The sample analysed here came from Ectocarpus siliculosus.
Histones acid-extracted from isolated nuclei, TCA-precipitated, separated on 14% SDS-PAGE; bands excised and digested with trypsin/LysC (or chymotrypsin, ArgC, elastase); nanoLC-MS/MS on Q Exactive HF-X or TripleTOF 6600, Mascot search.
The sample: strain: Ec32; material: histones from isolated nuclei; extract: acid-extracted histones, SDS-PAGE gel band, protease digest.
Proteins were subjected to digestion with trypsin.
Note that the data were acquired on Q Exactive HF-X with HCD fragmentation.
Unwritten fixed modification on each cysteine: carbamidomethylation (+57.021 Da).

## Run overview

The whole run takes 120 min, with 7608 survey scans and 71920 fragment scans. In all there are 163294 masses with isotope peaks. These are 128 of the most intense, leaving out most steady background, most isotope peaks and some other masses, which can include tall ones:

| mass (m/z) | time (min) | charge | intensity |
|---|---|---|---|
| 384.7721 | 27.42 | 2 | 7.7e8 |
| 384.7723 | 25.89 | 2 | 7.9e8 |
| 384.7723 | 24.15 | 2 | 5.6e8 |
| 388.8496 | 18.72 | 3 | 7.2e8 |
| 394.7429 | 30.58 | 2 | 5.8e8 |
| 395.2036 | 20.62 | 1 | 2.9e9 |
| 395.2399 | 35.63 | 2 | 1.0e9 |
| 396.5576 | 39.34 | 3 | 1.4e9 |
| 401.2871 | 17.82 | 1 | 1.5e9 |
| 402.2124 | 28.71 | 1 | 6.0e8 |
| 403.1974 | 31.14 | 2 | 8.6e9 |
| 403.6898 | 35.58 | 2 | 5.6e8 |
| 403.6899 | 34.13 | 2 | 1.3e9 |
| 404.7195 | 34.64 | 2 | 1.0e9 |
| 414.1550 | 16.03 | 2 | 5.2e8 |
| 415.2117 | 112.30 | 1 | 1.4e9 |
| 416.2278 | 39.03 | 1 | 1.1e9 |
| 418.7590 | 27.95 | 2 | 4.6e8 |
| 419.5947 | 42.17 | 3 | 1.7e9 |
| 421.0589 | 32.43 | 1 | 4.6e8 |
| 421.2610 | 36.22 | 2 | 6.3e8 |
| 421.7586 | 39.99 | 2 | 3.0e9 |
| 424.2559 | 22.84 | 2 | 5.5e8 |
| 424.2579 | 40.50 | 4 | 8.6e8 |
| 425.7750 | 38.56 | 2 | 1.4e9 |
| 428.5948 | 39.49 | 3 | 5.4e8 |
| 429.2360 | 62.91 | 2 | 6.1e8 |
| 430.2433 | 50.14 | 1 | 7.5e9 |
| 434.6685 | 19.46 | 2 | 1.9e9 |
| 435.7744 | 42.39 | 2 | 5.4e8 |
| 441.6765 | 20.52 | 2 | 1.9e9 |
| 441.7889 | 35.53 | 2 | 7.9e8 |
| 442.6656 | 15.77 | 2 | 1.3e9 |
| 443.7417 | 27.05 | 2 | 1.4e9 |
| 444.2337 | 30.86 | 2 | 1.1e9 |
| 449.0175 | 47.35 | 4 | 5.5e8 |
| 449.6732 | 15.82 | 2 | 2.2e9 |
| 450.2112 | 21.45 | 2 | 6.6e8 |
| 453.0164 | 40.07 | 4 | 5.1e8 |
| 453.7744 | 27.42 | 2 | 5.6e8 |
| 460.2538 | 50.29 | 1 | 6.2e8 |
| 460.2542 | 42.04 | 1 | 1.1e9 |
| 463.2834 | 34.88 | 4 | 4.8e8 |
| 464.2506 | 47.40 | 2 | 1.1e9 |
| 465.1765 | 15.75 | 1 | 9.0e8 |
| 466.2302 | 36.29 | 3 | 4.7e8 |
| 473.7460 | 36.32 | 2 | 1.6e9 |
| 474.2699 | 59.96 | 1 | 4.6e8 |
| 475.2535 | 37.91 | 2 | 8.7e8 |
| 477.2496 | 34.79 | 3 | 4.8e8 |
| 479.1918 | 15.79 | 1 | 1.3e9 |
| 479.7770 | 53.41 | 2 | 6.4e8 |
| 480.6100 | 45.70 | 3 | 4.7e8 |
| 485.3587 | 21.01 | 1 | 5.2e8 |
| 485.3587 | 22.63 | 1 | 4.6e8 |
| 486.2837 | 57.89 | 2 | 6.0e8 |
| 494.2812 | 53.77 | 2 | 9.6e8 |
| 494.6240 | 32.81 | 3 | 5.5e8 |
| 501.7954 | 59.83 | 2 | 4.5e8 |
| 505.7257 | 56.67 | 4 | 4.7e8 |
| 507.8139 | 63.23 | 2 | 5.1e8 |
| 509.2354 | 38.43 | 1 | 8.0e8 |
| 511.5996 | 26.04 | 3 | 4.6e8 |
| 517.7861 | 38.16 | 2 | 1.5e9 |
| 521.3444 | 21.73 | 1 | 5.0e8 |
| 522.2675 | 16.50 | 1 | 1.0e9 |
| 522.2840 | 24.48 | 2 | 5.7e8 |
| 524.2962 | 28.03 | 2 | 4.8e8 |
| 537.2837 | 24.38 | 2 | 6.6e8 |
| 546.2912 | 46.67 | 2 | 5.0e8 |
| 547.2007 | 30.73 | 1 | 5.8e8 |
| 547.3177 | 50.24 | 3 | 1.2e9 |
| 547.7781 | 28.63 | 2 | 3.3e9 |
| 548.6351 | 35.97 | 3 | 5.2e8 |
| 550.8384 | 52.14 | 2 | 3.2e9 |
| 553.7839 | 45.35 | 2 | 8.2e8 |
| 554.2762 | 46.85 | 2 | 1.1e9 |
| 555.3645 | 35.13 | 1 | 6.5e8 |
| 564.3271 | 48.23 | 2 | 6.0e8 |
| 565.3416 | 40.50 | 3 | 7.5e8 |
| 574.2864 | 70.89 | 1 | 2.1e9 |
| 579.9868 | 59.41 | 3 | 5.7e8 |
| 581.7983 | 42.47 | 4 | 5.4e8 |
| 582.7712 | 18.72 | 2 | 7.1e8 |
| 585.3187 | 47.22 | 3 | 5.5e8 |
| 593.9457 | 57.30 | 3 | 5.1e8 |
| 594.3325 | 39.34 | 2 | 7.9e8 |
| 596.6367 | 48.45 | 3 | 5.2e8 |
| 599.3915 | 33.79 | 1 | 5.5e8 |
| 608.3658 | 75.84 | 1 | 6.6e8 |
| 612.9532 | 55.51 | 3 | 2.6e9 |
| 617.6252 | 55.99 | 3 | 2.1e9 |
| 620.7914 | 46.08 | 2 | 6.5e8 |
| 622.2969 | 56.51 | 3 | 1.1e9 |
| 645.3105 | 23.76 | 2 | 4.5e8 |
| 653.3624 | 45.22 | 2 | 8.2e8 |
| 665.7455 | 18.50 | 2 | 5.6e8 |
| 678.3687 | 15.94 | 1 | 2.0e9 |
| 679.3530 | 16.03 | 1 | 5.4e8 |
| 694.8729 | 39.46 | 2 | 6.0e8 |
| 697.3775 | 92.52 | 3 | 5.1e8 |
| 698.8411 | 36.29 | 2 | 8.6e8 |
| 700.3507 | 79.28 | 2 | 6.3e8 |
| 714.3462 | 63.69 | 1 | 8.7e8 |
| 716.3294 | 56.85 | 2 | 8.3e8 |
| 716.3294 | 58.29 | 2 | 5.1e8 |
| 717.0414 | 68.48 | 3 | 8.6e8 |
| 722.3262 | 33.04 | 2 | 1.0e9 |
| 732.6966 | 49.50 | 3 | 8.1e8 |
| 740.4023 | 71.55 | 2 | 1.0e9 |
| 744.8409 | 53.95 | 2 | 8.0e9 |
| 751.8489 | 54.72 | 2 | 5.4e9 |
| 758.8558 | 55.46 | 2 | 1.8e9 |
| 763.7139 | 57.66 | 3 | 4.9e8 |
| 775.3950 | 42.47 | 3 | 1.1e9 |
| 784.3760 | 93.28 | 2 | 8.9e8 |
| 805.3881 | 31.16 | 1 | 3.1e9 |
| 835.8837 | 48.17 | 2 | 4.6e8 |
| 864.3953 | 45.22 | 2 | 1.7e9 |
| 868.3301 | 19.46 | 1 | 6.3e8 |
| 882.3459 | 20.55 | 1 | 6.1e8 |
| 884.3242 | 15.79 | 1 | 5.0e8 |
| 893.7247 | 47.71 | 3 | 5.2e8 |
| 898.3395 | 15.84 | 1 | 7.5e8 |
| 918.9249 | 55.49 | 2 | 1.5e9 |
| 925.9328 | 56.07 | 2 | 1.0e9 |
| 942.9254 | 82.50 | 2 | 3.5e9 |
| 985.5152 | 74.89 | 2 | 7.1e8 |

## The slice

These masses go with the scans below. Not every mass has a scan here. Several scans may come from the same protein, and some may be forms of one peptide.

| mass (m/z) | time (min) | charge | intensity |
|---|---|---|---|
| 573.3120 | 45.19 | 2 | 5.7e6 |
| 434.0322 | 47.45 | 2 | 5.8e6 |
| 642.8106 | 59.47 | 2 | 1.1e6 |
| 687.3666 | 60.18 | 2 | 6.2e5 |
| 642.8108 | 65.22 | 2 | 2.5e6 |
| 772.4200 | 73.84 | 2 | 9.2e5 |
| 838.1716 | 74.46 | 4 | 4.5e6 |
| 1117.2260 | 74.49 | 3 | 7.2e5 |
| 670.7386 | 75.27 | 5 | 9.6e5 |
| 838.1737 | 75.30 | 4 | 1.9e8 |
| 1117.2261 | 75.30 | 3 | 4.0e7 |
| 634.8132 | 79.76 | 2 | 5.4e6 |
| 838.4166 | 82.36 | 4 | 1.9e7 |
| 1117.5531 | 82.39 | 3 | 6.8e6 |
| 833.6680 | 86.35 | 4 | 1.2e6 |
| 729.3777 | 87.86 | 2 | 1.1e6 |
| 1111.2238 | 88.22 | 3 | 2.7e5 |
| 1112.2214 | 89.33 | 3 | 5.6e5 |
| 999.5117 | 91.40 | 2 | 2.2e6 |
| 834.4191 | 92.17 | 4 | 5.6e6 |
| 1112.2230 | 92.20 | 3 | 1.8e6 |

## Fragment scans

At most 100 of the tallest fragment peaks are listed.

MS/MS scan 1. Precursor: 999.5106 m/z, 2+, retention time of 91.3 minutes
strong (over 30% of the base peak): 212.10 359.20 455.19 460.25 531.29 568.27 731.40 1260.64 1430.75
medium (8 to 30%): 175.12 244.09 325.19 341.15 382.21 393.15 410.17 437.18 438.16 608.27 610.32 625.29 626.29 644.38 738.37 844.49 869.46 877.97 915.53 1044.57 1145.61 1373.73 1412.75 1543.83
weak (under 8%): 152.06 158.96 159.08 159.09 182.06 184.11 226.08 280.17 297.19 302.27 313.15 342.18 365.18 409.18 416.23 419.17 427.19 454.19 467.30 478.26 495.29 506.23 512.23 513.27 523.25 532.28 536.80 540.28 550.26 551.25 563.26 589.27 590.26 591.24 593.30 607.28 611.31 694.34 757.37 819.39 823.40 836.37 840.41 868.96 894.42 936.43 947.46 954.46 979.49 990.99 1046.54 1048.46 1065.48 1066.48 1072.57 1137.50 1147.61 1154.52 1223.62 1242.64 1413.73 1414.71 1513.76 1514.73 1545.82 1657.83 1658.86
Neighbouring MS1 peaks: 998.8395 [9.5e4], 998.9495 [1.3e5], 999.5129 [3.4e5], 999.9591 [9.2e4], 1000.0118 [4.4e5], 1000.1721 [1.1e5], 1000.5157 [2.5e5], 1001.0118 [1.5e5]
Top candidate: (fo)-TNPNLGLDTEALSLATPSR (prob. 65%); T(fo)NPNLGLDTEALSLATPSR (prob. 10%); something unlisted (prob. 25%)
Positional isomers that this scan does not fully resolve.
Ions assigned (first sequence):
175.12  y1
184.11  int. NP-CO
212.10  int. NP
226.08  b2-H2O
244.09  b2
313.15  a3
325.19  int. PNL
341.15  b3
342.18  y3-NH3
359.20  y3
382.21  int. PNLG
427.19  a4
437.18  b4-H2O
438.16  b4-NH3
455.19  b4
460.25  y4
495.29  int. PNLGL
513.27  y5-H2O
531.29  y5
540.28  a5
550.26  b5-H2O
551.25  b5-NH3
568.27  b5
607.28  b6-H2O
608.27  b6-NH3
610.32  int. PNLGLD
625.29  b6
644.38  y6
731.40  y7
738.37  b7
844.49  y8
868.96  y17-H2O²⁺
869.46  y17-NH3²⁺
877.97  y17²⁺
915.53  y9
954.46  b9
1044.57  y10
1065.48  b10-H2O
1066.48  b10-H2O iso1
1137.50  b11-NH3
1145.61  y11
1154.52  b11
1242.64  y12-H2O
1260.64  y12
1373.73  y13
1412.75  y14-H2O
1413.73  y14-NH3
1430.75  y14
1543.83  y15

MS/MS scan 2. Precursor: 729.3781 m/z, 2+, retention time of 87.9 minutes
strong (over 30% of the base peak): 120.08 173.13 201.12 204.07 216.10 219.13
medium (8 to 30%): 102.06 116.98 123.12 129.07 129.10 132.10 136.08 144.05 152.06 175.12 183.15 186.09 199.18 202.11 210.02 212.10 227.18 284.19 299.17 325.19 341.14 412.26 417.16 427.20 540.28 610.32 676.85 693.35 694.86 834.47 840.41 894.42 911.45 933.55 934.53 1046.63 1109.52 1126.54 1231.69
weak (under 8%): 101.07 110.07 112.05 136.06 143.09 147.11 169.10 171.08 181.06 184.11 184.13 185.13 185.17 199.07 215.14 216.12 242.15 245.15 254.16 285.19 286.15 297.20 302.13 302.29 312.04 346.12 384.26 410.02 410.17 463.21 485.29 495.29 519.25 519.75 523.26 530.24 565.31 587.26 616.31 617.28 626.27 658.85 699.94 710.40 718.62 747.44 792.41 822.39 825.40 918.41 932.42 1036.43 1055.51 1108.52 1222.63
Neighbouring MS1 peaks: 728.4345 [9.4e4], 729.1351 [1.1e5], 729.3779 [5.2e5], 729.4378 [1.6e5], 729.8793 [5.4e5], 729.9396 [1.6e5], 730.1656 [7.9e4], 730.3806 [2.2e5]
Top candidate: TNPNLGLDTEALSL (prob. 99%)
Ions assigned:
102.06  imm. E
132.10  y1
199.07  b2-NH3
201.12  y2-H2O
216.10  b2
219.13  y2
302.13  int. TEA
325.19  int. PNL
346.12  int. DTE
410.17  b4-NH3
417.16  int. DTEA
427.20  b4
495.29  int. PNLGL
523.26  b5-NH3
540.28  b5
610.32  int. PNLGLD
693.35  b7-NH3
710.40  b7
825.40  b8
1055.51  b10
1108.52  b11-H2O
1109.52  b11-NH3
1126.54  b11

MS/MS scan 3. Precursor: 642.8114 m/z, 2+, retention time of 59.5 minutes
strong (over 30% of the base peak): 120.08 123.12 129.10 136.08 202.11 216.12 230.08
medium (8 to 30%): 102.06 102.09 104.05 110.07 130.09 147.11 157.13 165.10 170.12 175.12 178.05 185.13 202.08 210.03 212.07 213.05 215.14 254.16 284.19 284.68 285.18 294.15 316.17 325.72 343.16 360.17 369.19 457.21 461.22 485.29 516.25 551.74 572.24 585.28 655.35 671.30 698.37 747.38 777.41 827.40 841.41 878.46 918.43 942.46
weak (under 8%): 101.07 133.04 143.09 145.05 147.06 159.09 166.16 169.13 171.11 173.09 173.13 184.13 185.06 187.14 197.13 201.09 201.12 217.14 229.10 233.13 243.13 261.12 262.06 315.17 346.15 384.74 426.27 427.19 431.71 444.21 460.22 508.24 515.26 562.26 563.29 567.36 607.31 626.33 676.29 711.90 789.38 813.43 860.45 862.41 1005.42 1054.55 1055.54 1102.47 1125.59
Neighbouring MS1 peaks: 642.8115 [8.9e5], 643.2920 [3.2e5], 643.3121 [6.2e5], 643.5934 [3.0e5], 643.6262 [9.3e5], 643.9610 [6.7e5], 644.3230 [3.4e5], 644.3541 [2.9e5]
Top candidate: NN(deam)ITGLVDYM(ox)K (prob. 60%); N(deam)NITGLVDYM(ox)K (prob. 40%)
Positional isomers that this scan does not fully resolve.
Ions assigned (first sequence):
104.05  imm. M
129.10  y1-H2O
130.09  y1-NH3
136.08  imm. Y
147.11  y1
202.08  a2
212.07  b2-H2O
213.05  b2-NH3
230.08  b2
294.15  y2
315.17  a3
343.16  b3
427.19  b4-NH3
444.21  b4
457.21  y3
508.24  y4-CH4SO
572.24  y4
607.31  y5-CH4SO
671.30  y5
777.41  y7-CH4SO
841.41  y7
878.46  y8-CH4SO
942.46  y8
1055.54  y9

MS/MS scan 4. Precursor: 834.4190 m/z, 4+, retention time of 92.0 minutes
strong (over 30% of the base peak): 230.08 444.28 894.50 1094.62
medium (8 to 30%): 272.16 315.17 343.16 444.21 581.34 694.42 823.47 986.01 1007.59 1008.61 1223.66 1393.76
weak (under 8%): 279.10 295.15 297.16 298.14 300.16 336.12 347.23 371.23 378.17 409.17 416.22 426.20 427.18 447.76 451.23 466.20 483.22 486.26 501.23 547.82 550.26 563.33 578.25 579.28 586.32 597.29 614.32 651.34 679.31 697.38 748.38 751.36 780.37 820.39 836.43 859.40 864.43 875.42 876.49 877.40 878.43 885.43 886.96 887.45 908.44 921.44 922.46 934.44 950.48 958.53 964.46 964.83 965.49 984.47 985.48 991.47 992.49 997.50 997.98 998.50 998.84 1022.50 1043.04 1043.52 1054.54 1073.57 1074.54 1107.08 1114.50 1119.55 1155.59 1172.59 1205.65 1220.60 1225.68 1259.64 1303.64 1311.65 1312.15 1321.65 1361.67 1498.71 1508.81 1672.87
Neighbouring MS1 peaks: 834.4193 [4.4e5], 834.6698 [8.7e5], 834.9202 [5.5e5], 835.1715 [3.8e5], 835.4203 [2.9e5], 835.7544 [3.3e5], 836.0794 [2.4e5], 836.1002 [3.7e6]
Top candidate: NN(deam)ITGLVDYMKNPTTYDGLESIAEIHPSIK (prob. 55%); N(deam)NITGLVDYMKNPTTYDGLESIAEIHPSIK (prob. 40%)
Positional isomers that this scan does not fully resolve.
Ions assigned (first sequence):
230.08  b2
272.16  int. ITG
279.10  int. DY
300.16  int. PTT
315.17  a3
336.12  int. YDG
343.16  b3
347.23  y3
371.23  int. TGLV
416.22  a4
426.20  b4-H2O
427.18  b4-NH3
444.21  b4
444.28  y4
447.76  y8²⁺
451.23  int. AEIH
483.22  b5-H2O
501.23  b5
547.82  y10²⁺
563.33  y5-H2O
578.25  int. PTTYD
581.34  y5
586.32  a6
597.29  b6-NH3
614.32  b6
694.42  y6
697.38  y13²⁺
823.47  y7
836.43  y15²⁺
876.49  y8-H2O
878.43  y16-NH3²⁺
886.96  y16²⁺
887.45  y16²⁺ iso1
894.50  y8
964.46  b26³⁺
986.01  y18²⁺
991.47  b9
1007.59  y9
1043.04  y19²⁺
1094.62  y10
1107.08  y20²⁺
1172.59  y21²⁺
1205.65  y11-H2O
1223.66  y11
1311.65  y23²⁺
1312.15  y23²⁺ iso1
1393.76  y13
1508.81  y14

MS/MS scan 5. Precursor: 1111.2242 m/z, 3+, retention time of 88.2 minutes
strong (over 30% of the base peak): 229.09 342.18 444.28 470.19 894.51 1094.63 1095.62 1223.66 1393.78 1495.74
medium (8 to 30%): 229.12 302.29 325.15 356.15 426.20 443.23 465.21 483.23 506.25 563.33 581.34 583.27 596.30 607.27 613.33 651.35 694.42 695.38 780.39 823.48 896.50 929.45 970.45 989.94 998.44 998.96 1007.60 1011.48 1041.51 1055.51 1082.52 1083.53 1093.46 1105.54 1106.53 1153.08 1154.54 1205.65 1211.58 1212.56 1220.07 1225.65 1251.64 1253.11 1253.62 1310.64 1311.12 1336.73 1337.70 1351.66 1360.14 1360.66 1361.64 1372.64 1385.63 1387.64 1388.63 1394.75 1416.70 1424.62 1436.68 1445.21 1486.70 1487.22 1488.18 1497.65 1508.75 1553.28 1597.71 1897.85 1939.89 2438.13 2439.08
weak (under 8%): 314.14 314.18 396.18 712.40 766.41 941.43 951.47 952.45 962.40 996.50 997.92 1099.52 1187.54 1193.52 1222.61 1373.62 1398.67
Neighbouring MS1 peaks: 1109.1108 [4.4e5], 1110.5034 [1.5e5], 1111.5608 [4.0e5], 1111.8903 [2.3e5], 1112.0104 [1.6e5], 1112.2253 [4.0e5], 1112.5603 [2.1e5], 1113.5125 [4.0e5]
Top candidate: NNITGLVDYM(ox)KNPT(-h2o)TYDGLESIAEIHPSIK (prob. 30%); NNITGLVDYM(ox)KNPTTYD(-h2o)GLESIAEIHPSIK (prob. 25%); NNITGLVDYM(ox)KNPTT(-h2o)YDGLESIAEIHPSIK (prob. 15%); NNITGLVD(-h2o)YM(ox)KNPTTYDGLESIAEIHPSIK (prob. 15%); something unlisted (prob. 15%)
Positional isomers that this scan does not fully resolve.
Ions assigned (first sequence):
229.09  b2
314.18  a3
325.15  b3-NH3
342.18  b3
426.20  b4-NH3
443.23  b4
444.28  y4
483.23  b5-NH3
563.33  y5-H2O
581.34  y5
596.30  b6-NH3
613.33  b6
694.42  y6
695.38  b7-NH3
712.40  b7
780.39  b14²⁺
823.48  y7
894.51  y8
989.94  b18-NH3²⁺
998.44  b18²⁺
1007.60  y9
1094.63  y10
1105.54  prec-NH3³⁺
1154.54  b21-NH3²⁺
1205.65  y11-H2O
1223.66  y11
1253.11  y22²⁺
1310.64  y23²⁺
1311.12  b24-NH3²⁺
1336.73  y12
1351.66  y24-NH3²⁺
1361.64  b12-H2O
1393.78  y13
1416.70  y25²⁺
1436.68  y26-NH3²⁺
1445.21  y26²⁺
1487.22  y27-NH3²⁺
1495.74  y27²⁺
2438.13  b22

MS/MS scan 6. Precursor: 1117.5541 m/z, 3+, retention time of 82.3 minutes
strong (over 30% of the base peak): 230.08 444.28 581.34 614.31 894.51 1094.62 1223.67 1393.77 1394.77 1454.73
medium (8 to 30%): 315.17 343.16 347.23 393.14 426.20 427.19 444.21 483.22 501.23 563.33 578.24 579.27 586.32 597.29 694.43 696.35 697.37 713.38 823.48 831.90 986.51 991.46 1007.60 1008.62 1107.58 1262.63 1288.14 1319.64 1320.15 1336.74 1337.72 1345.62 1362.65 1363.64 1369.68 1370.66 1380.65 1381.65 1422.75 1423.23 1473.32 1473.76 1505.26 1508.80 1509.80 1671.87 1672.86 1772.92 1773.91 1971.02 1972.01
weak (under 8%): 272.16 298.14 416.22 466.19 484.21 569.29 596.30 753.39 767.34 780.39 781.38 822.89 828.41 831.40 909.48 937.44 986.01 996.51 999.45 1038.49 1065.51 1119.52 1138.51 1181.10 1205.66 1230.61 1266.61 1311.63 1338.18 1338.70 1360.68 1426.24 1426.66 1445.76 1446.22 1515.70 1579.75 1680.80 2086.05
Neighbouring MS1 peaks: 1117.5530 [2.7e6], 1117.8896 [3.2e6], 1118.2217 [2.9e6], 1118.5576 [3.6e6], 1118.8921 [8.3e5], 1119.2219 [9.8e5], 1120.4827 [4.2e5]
Top candidate: NN(deam)ITGLVDYM(ox)KNPTTYDGLESIAEIHPSIK (prob. 85%); N(deam)NITGLVDYM(ox)KNPTTYDGLESIAEIHPSIK (prob. 15%)
Positional isomers that this scan does not fully resolve.
Ions assigned (first sequence):
230.08  b2
272.16  int. ITG
315.17  a3
343.16  b3
347.23  y3
416.22  a4
426.20  b4-H2O
427.19  b4-NH3
444.21  b4
444.28  y4
483.22  b5-H2O
484.21  b5-NH3
501.23  b5
563.33  y5-H2O
578.24  int. PTTYD
581.34  y5
586.32  a6
596.30  b6-H2O
597.29  b6-NH3
614.31  b6
694.43  y6
696.35  b7-NH3
713.38  b7
823.48  y7
828.41  b8
831.40  b15-H2O²⁺
831.90  b15-NH3²⁺
894.51  y8
986.01  y18²⁺
986.51  y18²⁺ iso1
999.45  b18-NH3²⁺
1007.60  y9
1094.62  y10
1138.51  b10
1205.66  y11-H2O
1223.67  y11
1266.61  b11
1319.64  y23²⁺
1336.74  y12
1362.65  b12-H2O
1363.64  b12-H2O iso1
1380.65  b12
1381.65  b12 iso1
1393.77  y13
1394.77  y13 iso1
1508.80  y14
1509.80  y14 iso1
1671.87  y15
1672.86  y15 iso1
1772.92  y16
1773.91  y16 iso1
1971.02  y18
1972.01  y18 iso1

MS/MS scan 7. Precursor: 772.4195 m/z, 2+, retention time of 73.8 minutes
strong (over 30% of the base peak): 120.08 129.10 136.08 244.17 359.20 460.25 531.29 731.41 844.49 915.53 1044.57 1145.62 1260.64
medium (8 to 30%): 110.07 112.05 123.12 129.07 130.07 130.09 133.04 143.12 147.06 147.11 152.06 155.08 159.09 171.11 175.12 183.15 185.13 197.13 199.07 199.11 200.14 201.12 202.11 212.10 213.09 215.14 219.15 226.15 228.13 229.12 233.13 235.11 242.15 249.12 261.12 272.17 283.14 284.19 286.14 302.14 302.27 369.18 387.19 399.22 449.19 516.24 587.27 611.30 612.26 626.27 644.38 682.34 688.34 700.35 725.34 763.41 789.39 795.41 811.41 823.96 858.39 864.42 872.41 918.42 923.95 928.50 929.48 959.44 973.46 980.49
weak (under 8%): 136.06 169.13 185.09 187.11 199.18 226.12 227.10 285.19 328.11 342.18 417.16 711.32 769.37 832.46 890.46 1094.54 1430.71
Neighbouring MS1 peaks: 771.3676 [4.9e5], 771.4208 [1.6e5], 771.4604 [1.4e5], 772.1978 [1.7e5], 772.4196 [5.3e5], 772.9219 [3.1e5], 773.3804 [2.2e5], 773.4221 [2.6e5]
Top candidate: LGLDTEALSLATPSR (prob. 99%)
Ions assigned:
143.12  a2
171.11  b2
175.12  y1
286.14  int. GLD
302.14  int. TEA
342.18  y3-NH3
359.20  y3
387.19  int. GLDT
399.22  b4
417.16  int. DTEA
460.25  y4
531.29  y5
611.30  b6-H2O
644.38  y6
682.34  b7-H2O
700.35  b7
731.41  y7
763.41  prec-H2O²⁺
844.49  y8
915.53  y9
1044.57  y10
1145.62  y11
1260.64  y12

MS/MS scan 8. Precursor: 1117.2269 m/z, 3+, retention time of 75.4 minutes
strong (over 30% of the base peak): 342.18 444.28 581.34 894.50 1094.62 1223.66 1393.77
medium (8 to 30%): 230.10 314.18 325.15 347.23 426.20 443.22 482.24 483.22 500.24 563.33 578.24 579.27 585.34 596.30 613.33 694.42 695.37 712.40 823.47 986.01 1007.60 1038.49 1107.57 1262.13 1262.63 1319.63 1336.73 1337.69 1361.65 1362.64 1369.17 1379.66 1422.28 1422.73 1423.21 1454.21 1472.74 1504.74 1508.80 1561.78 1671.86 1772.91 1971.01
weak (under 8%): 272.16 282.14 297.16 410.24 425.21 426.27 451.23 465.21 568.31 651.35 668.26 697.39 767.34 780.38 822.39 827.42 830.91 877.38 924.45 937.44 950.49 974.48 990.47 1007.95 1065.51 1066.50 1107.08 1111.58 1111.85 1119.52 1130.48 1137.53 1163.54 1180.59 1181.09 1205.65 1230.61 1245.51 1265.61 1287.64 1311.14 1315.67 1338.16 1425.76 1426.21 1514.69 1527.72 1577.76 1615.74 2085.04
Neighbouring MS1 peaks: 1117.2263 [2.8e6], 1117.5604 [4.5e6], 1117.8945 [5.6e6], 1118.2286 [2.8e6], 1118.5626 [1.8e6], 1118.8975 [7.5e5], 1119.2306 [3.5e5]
Against scan 6, this peptide measures about 0.98 Da lighter. Recurring here: scan 6's y12, y13, y14, y15, y16, y18, y18²⁺ and y23²⁺. Moved by the same mass: scan 6's b3 to 342.18, b4 to 443.22, b5 to 500.24, b6 to 613.33, b7 to 712.40.
Top candidate: NNITGLVDYM(ox)KNPTTYDGLESIAEIHPSIK (prob. 99%)
Ions assigned:
272.16  int. ITG
314.18  a3
325.15  b3-NH3
342.18  b3
347.23  y3
425.21  b4-H2O
426.20  b4-NH3
426.27  y4-H2O
443.22  b4
444.28  y4
451.23  int. AEIH
482.24  b5-H2O
483.22  b5-NH3
500.24  b5
563.33  y5-H2O
581.34  y5
585.34  a6
596.30  b6-NH3
613.33  b6
694.42  y6
695.37  b7-NH3
697.39  y13²⁺
712.40  b7
780.38  b14-H2O²⁺
823.47  y7
827.42  b8
830.91  b15-H2O²⁺
894.50  y8
986.01  y18²⁺
1094.62  y10
1107.08  y20²⁺
1107.57  y20²⁺ iso1
1119.52  b10-H2O
1137.53  b10
1163.54  b21-NH3²⁺
1180.59  y21²⁺
1181.09  y21²⁺ iso1
1205.65  y11-H2O
1223.66  y11
1262.13  y22²⁺
1262.63  y22²⁺ iso1
1265.61  b11
1287.64  y23-CH4SO²⁺
1315.67  b12-CH4SO
1319.63  y23²⁺
1336.73  y12
1361.65  b12-H2O
1362.64  b12-NH3
1369.17  y24²⁺
1379.66  b12
1393.77  y13
1454.21  y26²⁺
1472.74  y27-CH4SO²⁺
1504.74  y27²⁺
1508.80  y14
1577.76  b14
1671.86  y15
1772.91  y16
1971.01  y18
2085.04  y19

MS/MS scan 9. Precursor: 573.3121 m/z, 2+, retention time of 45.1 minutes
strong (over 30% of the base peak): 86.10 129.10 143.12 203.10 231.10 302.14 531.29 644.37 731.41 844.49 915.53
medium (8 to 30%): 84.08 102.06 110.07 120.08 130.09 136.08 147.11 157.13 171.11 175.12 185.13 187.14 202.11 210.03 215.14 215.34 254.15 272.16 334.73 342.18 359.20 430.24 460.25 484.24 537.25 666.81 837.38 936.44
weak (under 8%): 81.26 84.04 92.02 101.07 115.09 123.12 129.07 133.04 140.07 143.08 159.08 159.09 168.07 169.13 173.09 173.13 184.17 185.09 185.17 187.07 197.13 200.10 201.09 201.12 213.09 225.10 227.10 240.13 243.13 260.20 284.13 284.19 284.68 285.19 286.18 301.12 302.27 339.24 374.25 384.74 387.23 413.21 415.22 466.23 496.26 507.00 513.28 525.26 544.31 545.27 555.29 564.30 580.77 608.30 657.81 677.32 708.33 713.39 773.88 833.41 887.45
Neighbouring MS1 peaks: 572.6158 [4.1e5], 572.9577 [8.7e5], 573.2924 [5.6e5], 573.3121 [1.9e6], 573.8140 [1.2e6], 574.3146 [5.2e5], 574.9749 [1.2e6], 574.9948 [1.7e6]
Relative to scan 7, this peptide measures about 398.21 Da lighter. Shared peaks include that scan's y1, y3, y4, y5, y6, y7, y8 and y9. Moved by the same mass: scan 7's b7 to 302.14 (b3 here).
Top candidate: TEALSLATPSR (prob. 99%)
Ions assigned:
84.04  imm. E-H2O
86.10  imm. L/I
102.06  imm. E
157.13  int. AL-CO
173.09  int. AT
173.13  int. LS-CO
175.12  y1
185.09  int. PS
185.13  int. AL
201.09  int. EA
201.12  int. LS
203.10  a2
213.09  b2-H2O
231.10  b2
254.15  int. ALS-H2O
272.16  int. ALS
284.13  b3-H2O
286.18  int. LAT
302.14  b3
342.18  y3-NH3
359.20  y3
387.23  a4
415.22  b4
460.25  y4
484.24  b5-H2O
513.28  y5-H2O
531.29  y5
644.37  y6
731.41  y7
844.49  y8
915.53  y9

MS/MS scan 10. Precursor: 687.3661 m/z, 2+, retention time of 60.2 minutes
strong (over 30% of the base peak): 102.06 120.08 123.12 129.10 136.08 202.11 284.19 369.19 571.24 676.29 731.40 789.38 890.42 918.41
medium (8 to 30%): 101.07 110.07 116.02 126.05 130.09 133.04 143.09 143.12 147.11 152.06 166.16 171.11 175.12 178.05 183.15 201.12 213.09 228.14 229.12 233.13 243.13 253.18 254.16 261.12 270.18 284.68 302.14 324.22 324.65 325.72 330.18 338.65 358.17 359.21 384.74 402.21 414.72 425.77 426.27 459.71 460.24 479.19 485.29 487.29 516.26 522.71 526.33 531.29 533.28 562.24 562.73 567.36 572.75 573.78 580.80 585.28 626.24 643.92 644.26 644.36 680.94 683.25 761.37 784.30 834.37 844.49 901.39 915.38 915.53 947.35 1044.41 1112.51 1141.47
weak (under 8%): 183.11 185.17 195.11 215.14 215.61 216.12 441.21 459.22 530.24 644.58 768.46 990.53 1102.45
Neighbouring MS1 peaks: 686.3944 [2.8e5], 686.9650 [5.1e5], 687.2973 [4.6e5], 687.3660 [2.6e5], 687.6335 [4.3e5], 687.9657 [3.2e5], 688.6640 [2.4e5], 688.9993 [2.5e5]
Compared with scan 7, the neutral mass is about 170.11 Da lighter. The peaks in common include scan 7's y1, y3, y4, y5, y7, y8 and y9. Moved by the same mass: that scan's b4 to 229.12 (b2 here), b7 to 530.24 (b5 here).
Top candidate: LDTEALSLATPSR (prob. 85%); something unlisted (prob. 15%)
Ions assigned:
102.06  imm. E
175.12  y1
201.12  a2
229.12  b2
359.21  y3
460.24  y4
530.24  b5
531.29  y5
731.40  y7
844.49  y8
915.53  y9

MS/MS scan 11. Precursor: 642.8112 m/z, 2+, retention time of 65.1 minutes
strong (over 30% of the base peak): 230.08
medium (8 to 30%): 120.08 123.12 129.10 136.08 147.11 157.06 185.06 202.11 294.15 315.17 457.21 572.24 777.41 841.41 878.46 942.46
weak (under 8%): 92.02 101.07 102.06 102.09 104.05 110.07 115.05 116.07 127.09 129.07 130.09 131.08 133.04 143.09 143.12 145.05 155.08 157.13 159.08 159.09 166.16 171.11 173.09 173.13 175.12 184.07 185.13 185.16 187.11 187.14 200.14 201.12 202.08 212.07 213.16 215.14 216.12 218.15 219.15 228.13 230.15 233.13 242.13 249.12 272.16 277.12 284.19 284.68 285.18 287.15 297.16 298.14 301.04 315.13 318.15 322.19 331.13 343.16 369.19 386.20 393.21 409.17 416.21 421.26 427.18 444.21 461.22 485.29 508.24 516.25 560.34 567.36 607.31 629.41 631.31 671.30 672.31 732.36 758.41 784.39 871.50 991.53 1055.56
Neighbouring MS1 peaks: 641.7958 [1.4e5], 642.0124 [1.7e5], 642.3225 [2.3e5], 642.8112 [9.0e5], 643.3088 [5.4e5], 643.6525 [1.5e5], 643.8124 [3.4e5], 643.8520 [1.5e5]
Against scan 6, the neutral mass is about 2066.03 Da lighter. Recurring here: scan 6's b2, b3 and b4.
Top candidate: NN(deam)ITGLVDYM(ox)K (prob. 75%); N(deam)NITGLVDYM(ox)K (prob. 25%)
Positional isomers that this scan does not fully resolve.
Ions assigned (first sequence):
104.05  imm. M
129.10  y1-H2O
130.09  y1-NH3
131.08  int. TG-CO
136.08  imm. Y
143.12  int. GL-CO
147.11  y1
159.08  int. TG
171.11  int. GL
185.16  int. LV-CO
187.14  int. IT-CO
202.08  a2
212.07  b2-H2O
213.16  int. LV
215.14  int. IT
230.08  b2
230.15  y2-CH4SO
272.16  int. ITG
277.12  y2-NH3
294.15  y2
315.17  a3
343.16  b3
393.21  y3-CH4SO
416.21  a4
427.18  b4-NH3
444.21  b4
457.21  y3
508.24  y4-CH4SO
572.24  y4
607.31  y5-CH4SO
671.30  y5
777.41  y7-CH4SO
784.39  y6
841.41  y7
878.46  y8-CH4SO
942.46  y8

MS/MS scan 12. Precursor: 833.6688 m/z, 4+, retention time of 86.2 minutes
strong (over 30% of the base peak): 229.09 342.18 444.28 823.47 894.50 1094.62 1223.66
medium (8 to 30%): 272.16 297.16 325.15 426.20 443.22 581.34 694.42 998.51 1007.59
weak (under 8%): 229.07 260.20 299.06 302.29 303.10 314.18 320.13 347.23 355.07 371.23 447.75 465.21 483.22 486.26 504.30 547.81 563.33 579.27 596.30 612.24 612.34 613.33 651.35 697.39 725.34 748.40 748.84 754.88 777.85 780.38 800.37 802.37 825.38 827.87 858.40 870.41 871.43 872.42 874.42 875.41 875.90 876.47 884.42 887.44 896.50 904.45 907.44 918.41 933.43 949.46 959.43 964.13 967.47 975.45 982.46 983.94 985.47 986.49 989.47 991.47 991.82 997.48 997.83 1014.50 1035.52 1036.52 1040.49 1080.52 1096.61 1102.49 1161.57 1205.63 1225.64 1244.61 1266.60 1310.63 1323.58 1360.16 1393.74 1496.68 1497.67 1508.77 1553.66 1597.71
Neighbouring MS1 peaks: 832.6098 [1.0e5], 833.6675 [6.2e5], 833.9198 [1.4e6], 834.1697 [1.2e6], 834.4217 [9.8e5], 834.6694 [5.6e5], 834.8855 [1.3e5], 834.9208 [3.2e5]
Against scan 8, this peptide measures about 18.01 Da lighter. The peaks in common include scan 8's y4, y5, y6, y7, y8, y10, y11 and y13²⁺. Shifted by that mass, divided by the ion's charge: that scan's y23²⁺ to 1310.63, y24²⁺ to 1360.16.
Top candidate: NNITGLVD(-h2o)YM(ox)KNPTTYDGLESIAEIHPSIK (prob. 50%); NNITGLVDYM(ox)KNPT(-h2o)TYDGLESIAEIHPSIK (prob. 15%); NNITGLVDYM(ox)KNPTTYD(-h2o)GLESIAEIHPSIK (prob. 10%); NNITGLVDYM(ox)KNPTT(-h2o)YDGLESIAEIHPSIK (prob. 5%); something unlisted (prob. 20%)
Positional isomers that this scan does not fully resolve.
Ions assigned (first sequence):
229.09  b2
260.20  y2
272.16  int. ITG
314.18  a3
325.15  b3-NH3
342.18  b3
347.23  y3
371.23  int. TGLV
426.20  b4-NH3
443.22  b4
444.28  y4
447.75  y8²⁺
483.22  b5-NH3
504.30  y9²⁺
547.81  y10²⁺
563.33  y5-H2O
581.34  y5
596.30  b6-NH3
612.34  y11²⁺
613.33  b6
694.42  y6
697.39  y13²⁺
780.38  b14²⁺
823.47  y7
894.50  y8
1007.59  y9
1094.62  y10
1102.49  b10-NH3
1223.66  y11
1310.63  y23²⁺
1360.16  y24²⁺

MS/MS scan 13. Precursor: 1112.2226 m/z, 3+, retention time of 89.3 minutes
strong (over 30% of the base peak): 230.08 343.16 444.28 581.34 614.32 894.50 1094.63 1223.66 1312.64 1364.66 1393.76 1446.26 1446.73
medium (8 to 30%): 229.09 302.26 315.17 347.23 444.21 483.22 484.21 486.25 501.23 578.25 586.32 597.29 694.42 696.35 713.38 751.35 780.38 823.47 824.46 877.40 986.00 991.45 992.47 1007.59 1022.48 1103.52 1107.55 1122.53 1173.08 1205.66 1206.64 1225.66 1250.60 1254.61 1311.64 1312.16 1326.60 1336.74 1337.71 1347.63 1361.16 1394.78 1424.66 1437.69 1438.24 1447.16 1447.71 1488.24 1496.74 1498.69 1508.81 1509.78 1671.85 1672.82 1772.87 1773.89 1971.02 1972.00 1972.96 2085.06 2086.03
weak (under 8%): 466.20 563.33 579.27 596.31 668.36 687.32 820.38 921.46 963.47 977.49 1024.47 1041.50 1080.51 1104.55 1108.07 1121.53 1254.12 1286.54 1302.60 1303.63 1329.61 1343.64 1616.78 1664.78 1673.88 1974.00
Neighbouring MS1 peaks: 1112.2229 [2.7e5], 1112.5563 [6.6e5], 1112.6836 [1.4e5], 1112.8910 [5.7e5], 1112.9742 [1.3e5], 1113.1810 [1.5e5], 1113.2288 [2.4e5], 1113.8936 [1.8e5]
Relative to scan 6, this peptide measures about 15.99 Da lighter. Recurring here: scan 6's y10, y11, y12, y13, y14, y15, y18 and y18²⁺. Moved by the same mass, divided by the ion's charge: scan 6's b10 to 1122.53, b11 to 1250.60, b12 to 1364.66, y23²⁺ to 1311.64.
Top candidate: NN(deam)ITGLVDYMKNPTTYDGLESIAEIHPSIK (prob. 90%); N(deam)NITGLVDYMKNPTTYDGLESIAEIHPSIK (prob. 10%)
Positional isomers that this scan does not fully resolve.
Ions assigned (first sequence):
230.08  b2
315.17  a3
343.16  b3
347.23  y3
444.21  b4
444.28  y4
483.22  b5-H2O
484.21  b5-NH3
501.23  b5
563.33  y5-H2O
578.25  int. PTTYD
581.34  y5
586.32  a6
596.31  b6-H2O
597.29  b6-NH3
614.32  b6
694.42  y6
696.35  b7-NH3
713.38  b7
823.47  y7
894.50  y8
977.49  y18-NH3²⁺
986.00  y18²⁺
991.45  b9
1007.59  y9
1094.63  y10
1122.53  b10
1205.66  y11-H2O
1206.64  y11-NH3
1223.66  y11
1250.60  b11
1254.12  y22²⁺
1311.64  y23²⁺
1336.74  y12
1347.63  b12-NH3
1361.16  y24²⁺
1364.66  b12
1393.76  y13
1437.69  b26-NH3²⁺
1488.24  y27-NH3²⁺
1496.74  y27²⁺
1508.81  y14
1671.85  y15
1971.02  y18
2085.06  y19

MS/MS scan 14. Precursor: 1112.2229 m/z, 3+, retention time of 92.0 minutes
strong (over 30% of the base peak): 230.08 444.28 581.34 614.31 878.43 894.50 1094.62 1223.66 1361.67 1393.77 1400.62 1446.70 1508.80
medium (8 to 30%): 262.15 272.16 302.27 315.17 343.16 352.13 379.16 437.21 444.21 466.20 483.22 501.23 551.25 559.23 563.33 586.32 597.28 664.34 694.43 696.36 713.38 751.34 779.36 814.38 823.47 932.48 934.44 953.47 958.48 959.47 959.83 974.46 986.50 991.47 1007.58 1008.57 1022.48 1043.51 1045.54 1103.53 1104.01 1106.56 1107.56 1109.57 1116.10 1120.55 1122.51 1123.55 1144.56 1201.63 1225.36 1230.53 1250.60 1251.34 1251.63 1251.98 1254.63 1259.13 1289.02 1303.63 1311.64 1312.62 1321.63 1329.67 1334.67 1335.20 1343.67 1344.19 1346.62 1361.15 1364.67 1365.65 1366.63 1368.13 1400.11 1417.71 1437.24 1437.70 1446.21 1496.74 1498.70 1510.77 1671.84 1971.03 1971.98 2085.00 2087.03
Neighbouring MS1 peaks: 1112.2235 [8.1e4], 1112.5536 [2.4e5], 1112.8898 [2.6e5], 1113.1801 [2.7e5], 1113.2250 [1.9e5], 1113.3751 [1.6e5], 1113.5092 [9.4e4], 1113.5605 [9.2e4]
Same precursor as scan 13, but 3 min later. The peaks in common include that scan's y11, y13, y14, y15, y18, y23²⁺, y24²⁺ and y27²⁺.
Top candidate: NN(deam)ITGLVDYMKNPTTYDGLESIAEIHPSIK (prob. 75%); N(deam)NITGLVDYMKNPTTYDGLESIAEIHPSIK (prob. 20%)
Positional isomers that this scan does not fully resolve.
Ions assigned (first sequence):
230.08  b2
272.16  int. ITG
315.17  a3
343.16  b3
444.21  b4
444.28  y4
483.22  b5-H2O
501.23  b5
563.33  y5-H2O
581.34  y5
586.32  a6
597.28  b6-NH3
614.31  b6
694.43  y6
696.36  b7-NH3
713.38  b7
823.47  y7
878.43  y16-NH3²⁺
894.50  y8
974.46  b9-NH3
991.47  b9
1007.58  y9
1094.62  y10
1106.56  prec-NH3³⁺
1122.51  b10
1223.66  y11
1250.60  b11
1311.64  y23²⁺
1312.62  b24-NH3²⁺
1346.62  b12-H2O
1361.15  y24²⁺
1364.67  b12
1393.77  y13
1417.71  y25²⁺
1437.24  y26-H2O²⁺
1437.70  b26-NH3²⁺
1446.21  b26²⁺
1446.70  b26²⁺ iso1
1496.74  y27²⁺
1508.80  y14
1671.84  y15
1971.03  y18

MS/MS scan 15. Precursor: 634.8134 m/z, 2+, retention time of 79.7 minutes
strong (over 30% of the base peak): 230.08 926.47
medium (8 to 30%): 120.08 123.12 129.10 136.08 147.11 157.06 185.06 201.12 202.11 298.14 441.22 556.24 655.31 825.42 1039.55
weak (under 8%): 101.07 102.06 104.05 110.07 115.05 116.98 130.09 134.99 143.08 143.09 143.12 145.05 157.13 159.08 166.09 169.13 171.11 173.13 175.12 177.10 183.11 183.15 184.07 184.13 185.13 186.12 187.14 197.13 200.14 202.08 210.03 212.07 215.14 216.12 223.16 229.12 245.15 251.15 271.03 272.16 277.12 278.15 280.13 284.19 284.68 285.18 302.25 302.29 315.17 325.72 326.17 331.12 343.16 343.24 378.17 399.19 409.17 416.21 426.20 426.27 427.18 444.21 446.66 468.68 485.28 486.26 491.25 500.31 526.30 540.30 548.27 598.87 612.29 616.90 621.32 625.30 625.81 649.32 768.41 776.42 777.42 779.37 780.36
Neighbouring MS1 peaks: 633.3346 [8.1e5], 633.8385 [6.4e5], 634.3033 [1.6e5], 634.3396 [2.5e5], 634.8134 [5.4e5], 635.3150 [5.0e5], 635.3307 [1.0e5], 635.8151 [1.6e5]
Relative to scan 13, the neutral mass is about 2066.03 Da lighter. Recurring here: that scan's b2, b3 and b4.
Top candidate: NN(deam)ITGLVDYMK (prob. 65%); N(deam)NITGLVDYMK (prob. 35%)
Positional isomers that this scan does not fully resolve.
Ions assigned (first sequence):
104.05  imm. M
129.10  y1-H2O
130.09  y1-NH3
136.08  imm. Y
143.12  int. GL-CO
147.11  y1
159.08  int. TG
171.11  int. GL
187.14  int. IT-CO
197.13  int. IT-H2O
201.12  int. N(deam)I-CO
202.08  a2
212.07  b2-H2O
215.14  int. IT
229.12  int. N(deam)I
230.08  b2
272.16  int. ITG
278.15  y2
315.17  a3
343.16  b3
378.17  int. VDY
416.21  a4
426.20  b4-H2O
441.22  y3
444.21  b4
491.25  int. LVDY
556.24  y4
625.81  prec-H2O²⁺
655.31  y5
825.42  y7
926.47  y8
1039.55  y9

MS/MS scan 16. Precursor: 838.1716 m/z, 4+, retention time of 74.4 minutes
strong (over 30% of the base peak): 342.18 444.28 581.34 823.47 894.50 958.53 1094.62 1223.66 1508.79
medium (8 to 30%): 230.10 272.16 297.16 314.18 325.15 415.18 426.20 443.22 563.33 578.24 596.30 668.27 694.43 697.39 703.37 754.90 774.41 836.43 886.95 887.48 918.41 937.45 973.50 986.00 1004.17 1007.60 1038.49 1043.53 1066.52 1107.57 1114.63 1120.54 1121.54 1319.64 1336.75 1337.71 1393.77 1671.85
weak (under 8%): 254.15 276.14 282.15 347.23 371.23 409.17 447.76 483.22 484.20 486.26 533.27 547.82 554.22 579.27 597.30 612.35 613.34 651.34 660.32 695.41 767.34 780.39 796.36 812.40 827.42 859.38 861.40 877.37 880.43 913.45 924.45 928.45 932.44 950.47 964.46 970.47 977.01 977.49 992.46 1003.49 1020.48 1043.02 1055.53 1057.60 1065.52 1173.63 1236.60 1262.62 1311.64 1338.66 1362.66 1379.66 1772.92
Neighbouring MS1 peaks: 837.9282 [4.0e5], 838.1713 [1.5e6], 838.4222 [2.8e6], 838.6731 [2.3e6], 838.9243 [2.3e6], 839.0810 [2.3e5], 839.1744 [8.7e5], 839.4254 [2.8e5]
Same neutral mass as scan 8, at another charge. Shared peaks include that scan's y12, y13, y13²⁺, y14, y15, y16, y18²⁺ and y23²⁺.
Top candidate: NNITGLVDYM(ox)KNPTTYDGLESIAEIHPSIK (prob. 99%)
Ions assigned:
254.15  int. ITG-H2O
272.16  int. ITG
276.14  int. M(ox)K
314.18  a3
325.15  b3-NH3
342.18  b3
347.23  y3
371.23  int. TGLV
415.18  int. DGLE
426.20  b4-NH3
443.22  b4
444.28  y4
447.76  y8²⁺
483.22  b5-NH3
547.82  y10²⁺
563.33  y5-H2O
578.24  int. PTTYD
581.34  y5
596.30  b6-NH3
613.34  b6
694.43  y6
697.39  y13²⁺
754.90  y14²⁺
823.47  y7
827.42  b8
836.43  y15²⁺
886.95  y16²⁺
894.50  y8
977.01  y18-H2O²⁺
977.49  y18-NH3²⁺
986.00  y18²⁺
1007.60  y9
1043.02  y19²⁺
1043.53  y19²⁺ iso1
1094.62  y10
1223.66  y11
1319.64  y23²⁺
1336.75  y12
1379.66  b12
1393.77  y13
1508.79  y14
1671.85  y15
1772.92  y16

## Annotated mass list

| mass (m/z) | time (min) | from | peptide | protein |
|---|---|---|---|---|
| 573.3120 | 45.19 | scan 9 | TEALSLATPSR | psbV |
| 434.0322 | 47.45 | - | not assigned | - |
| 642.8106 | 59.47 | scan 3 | NN(deam)ITGLVDYM(ox)K (site uncertain) | psbV |
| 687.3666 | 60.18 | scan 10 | LDTEALSLATPSR | psbV |
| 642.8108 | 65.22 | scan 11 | NN(deam)ITGLVDYM(ox)K (site uncertain) | psbV |
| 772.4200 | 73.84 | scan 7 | LGLDTEALSLATPSR | psbV |
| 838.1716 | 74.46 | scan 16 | NNITGLVDYM(ox)KNPTTYDGLESIAEIHPSIK | psbV |
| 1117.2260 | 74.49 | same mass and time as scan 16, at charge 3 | NNITGLVDYM(ox)KNPTTYDGLESIAEIHPSIK | psbV |
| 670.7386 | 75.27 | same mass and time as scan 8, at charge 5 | NNITGLVDYM(ox)KNPTTYDGLESIAEIHPSIK | psbV |
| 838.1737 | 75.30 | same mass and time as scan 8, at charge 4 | NNITGLVDYM(ox)KNPTTYDGLESIAEIHPSIK | psbV |
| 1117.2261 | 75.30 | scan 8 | NNITGLVDYM(ox)KNPTTYDGLESIAEIHPSIK | psbV |
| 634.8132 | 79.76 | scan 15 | NN(deam)ITGLVDYMK (site uncertain) | psbV |
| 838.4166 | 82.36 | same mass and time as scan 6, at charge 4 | NN(deam)ITGLVDYM(ox)KNPTTYDGLESIAEIHPSIK (site uncertain) | psbV |
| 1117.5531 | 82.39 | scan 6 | NN(deam)ITGLVDYM(ox)KNPTTYDGLESIAEIHPSIK (site uncertain) | psbV |
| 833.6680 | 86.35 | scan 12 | NNITGLVD(-h2o)YM(ox)KNPTTYDGLESIAEIHPSIK (site uncertain) | psbV |
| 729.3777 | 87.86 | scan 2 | TNPNLGLDTEALSL | psbV |
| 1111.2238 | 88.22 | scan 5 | NNITGLVDYM(ox)KNPT(-h2o)TYDGLESIAEIHPSIK (site uncertain) | psbV |
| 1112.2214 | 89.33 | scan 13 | NN(deam)ITGLVDYMKNPTTYDGLESIAEIHPSIK (site uncertain) | psbV |
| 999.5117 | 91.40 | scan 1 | (fo)-TNPNLGLDTEALSLATPSR (uncertain) | psbV, if the peptide is right |
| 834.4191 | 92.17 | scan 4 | NN(deam)ITGLVDYMKNPTTYDGLESIAEIHPSIK (site uncertain) | psbV |
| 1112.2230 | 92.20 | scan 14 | NN(deam)ITGLVDYMKNPTTYDGLESIAEIHPSIK (site uncertain) | psbV |

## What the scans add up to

- Scans 2, 3, 4, 5, 6, 7, 8, 9, 10, 11, 12, 13, 14, 15 and 16: 6 peptides of Photosystem II extrinsic protein V (psbV, D1J771). These scans cover residues 72-120 of its 161 residues. Scan 1 may belong here too.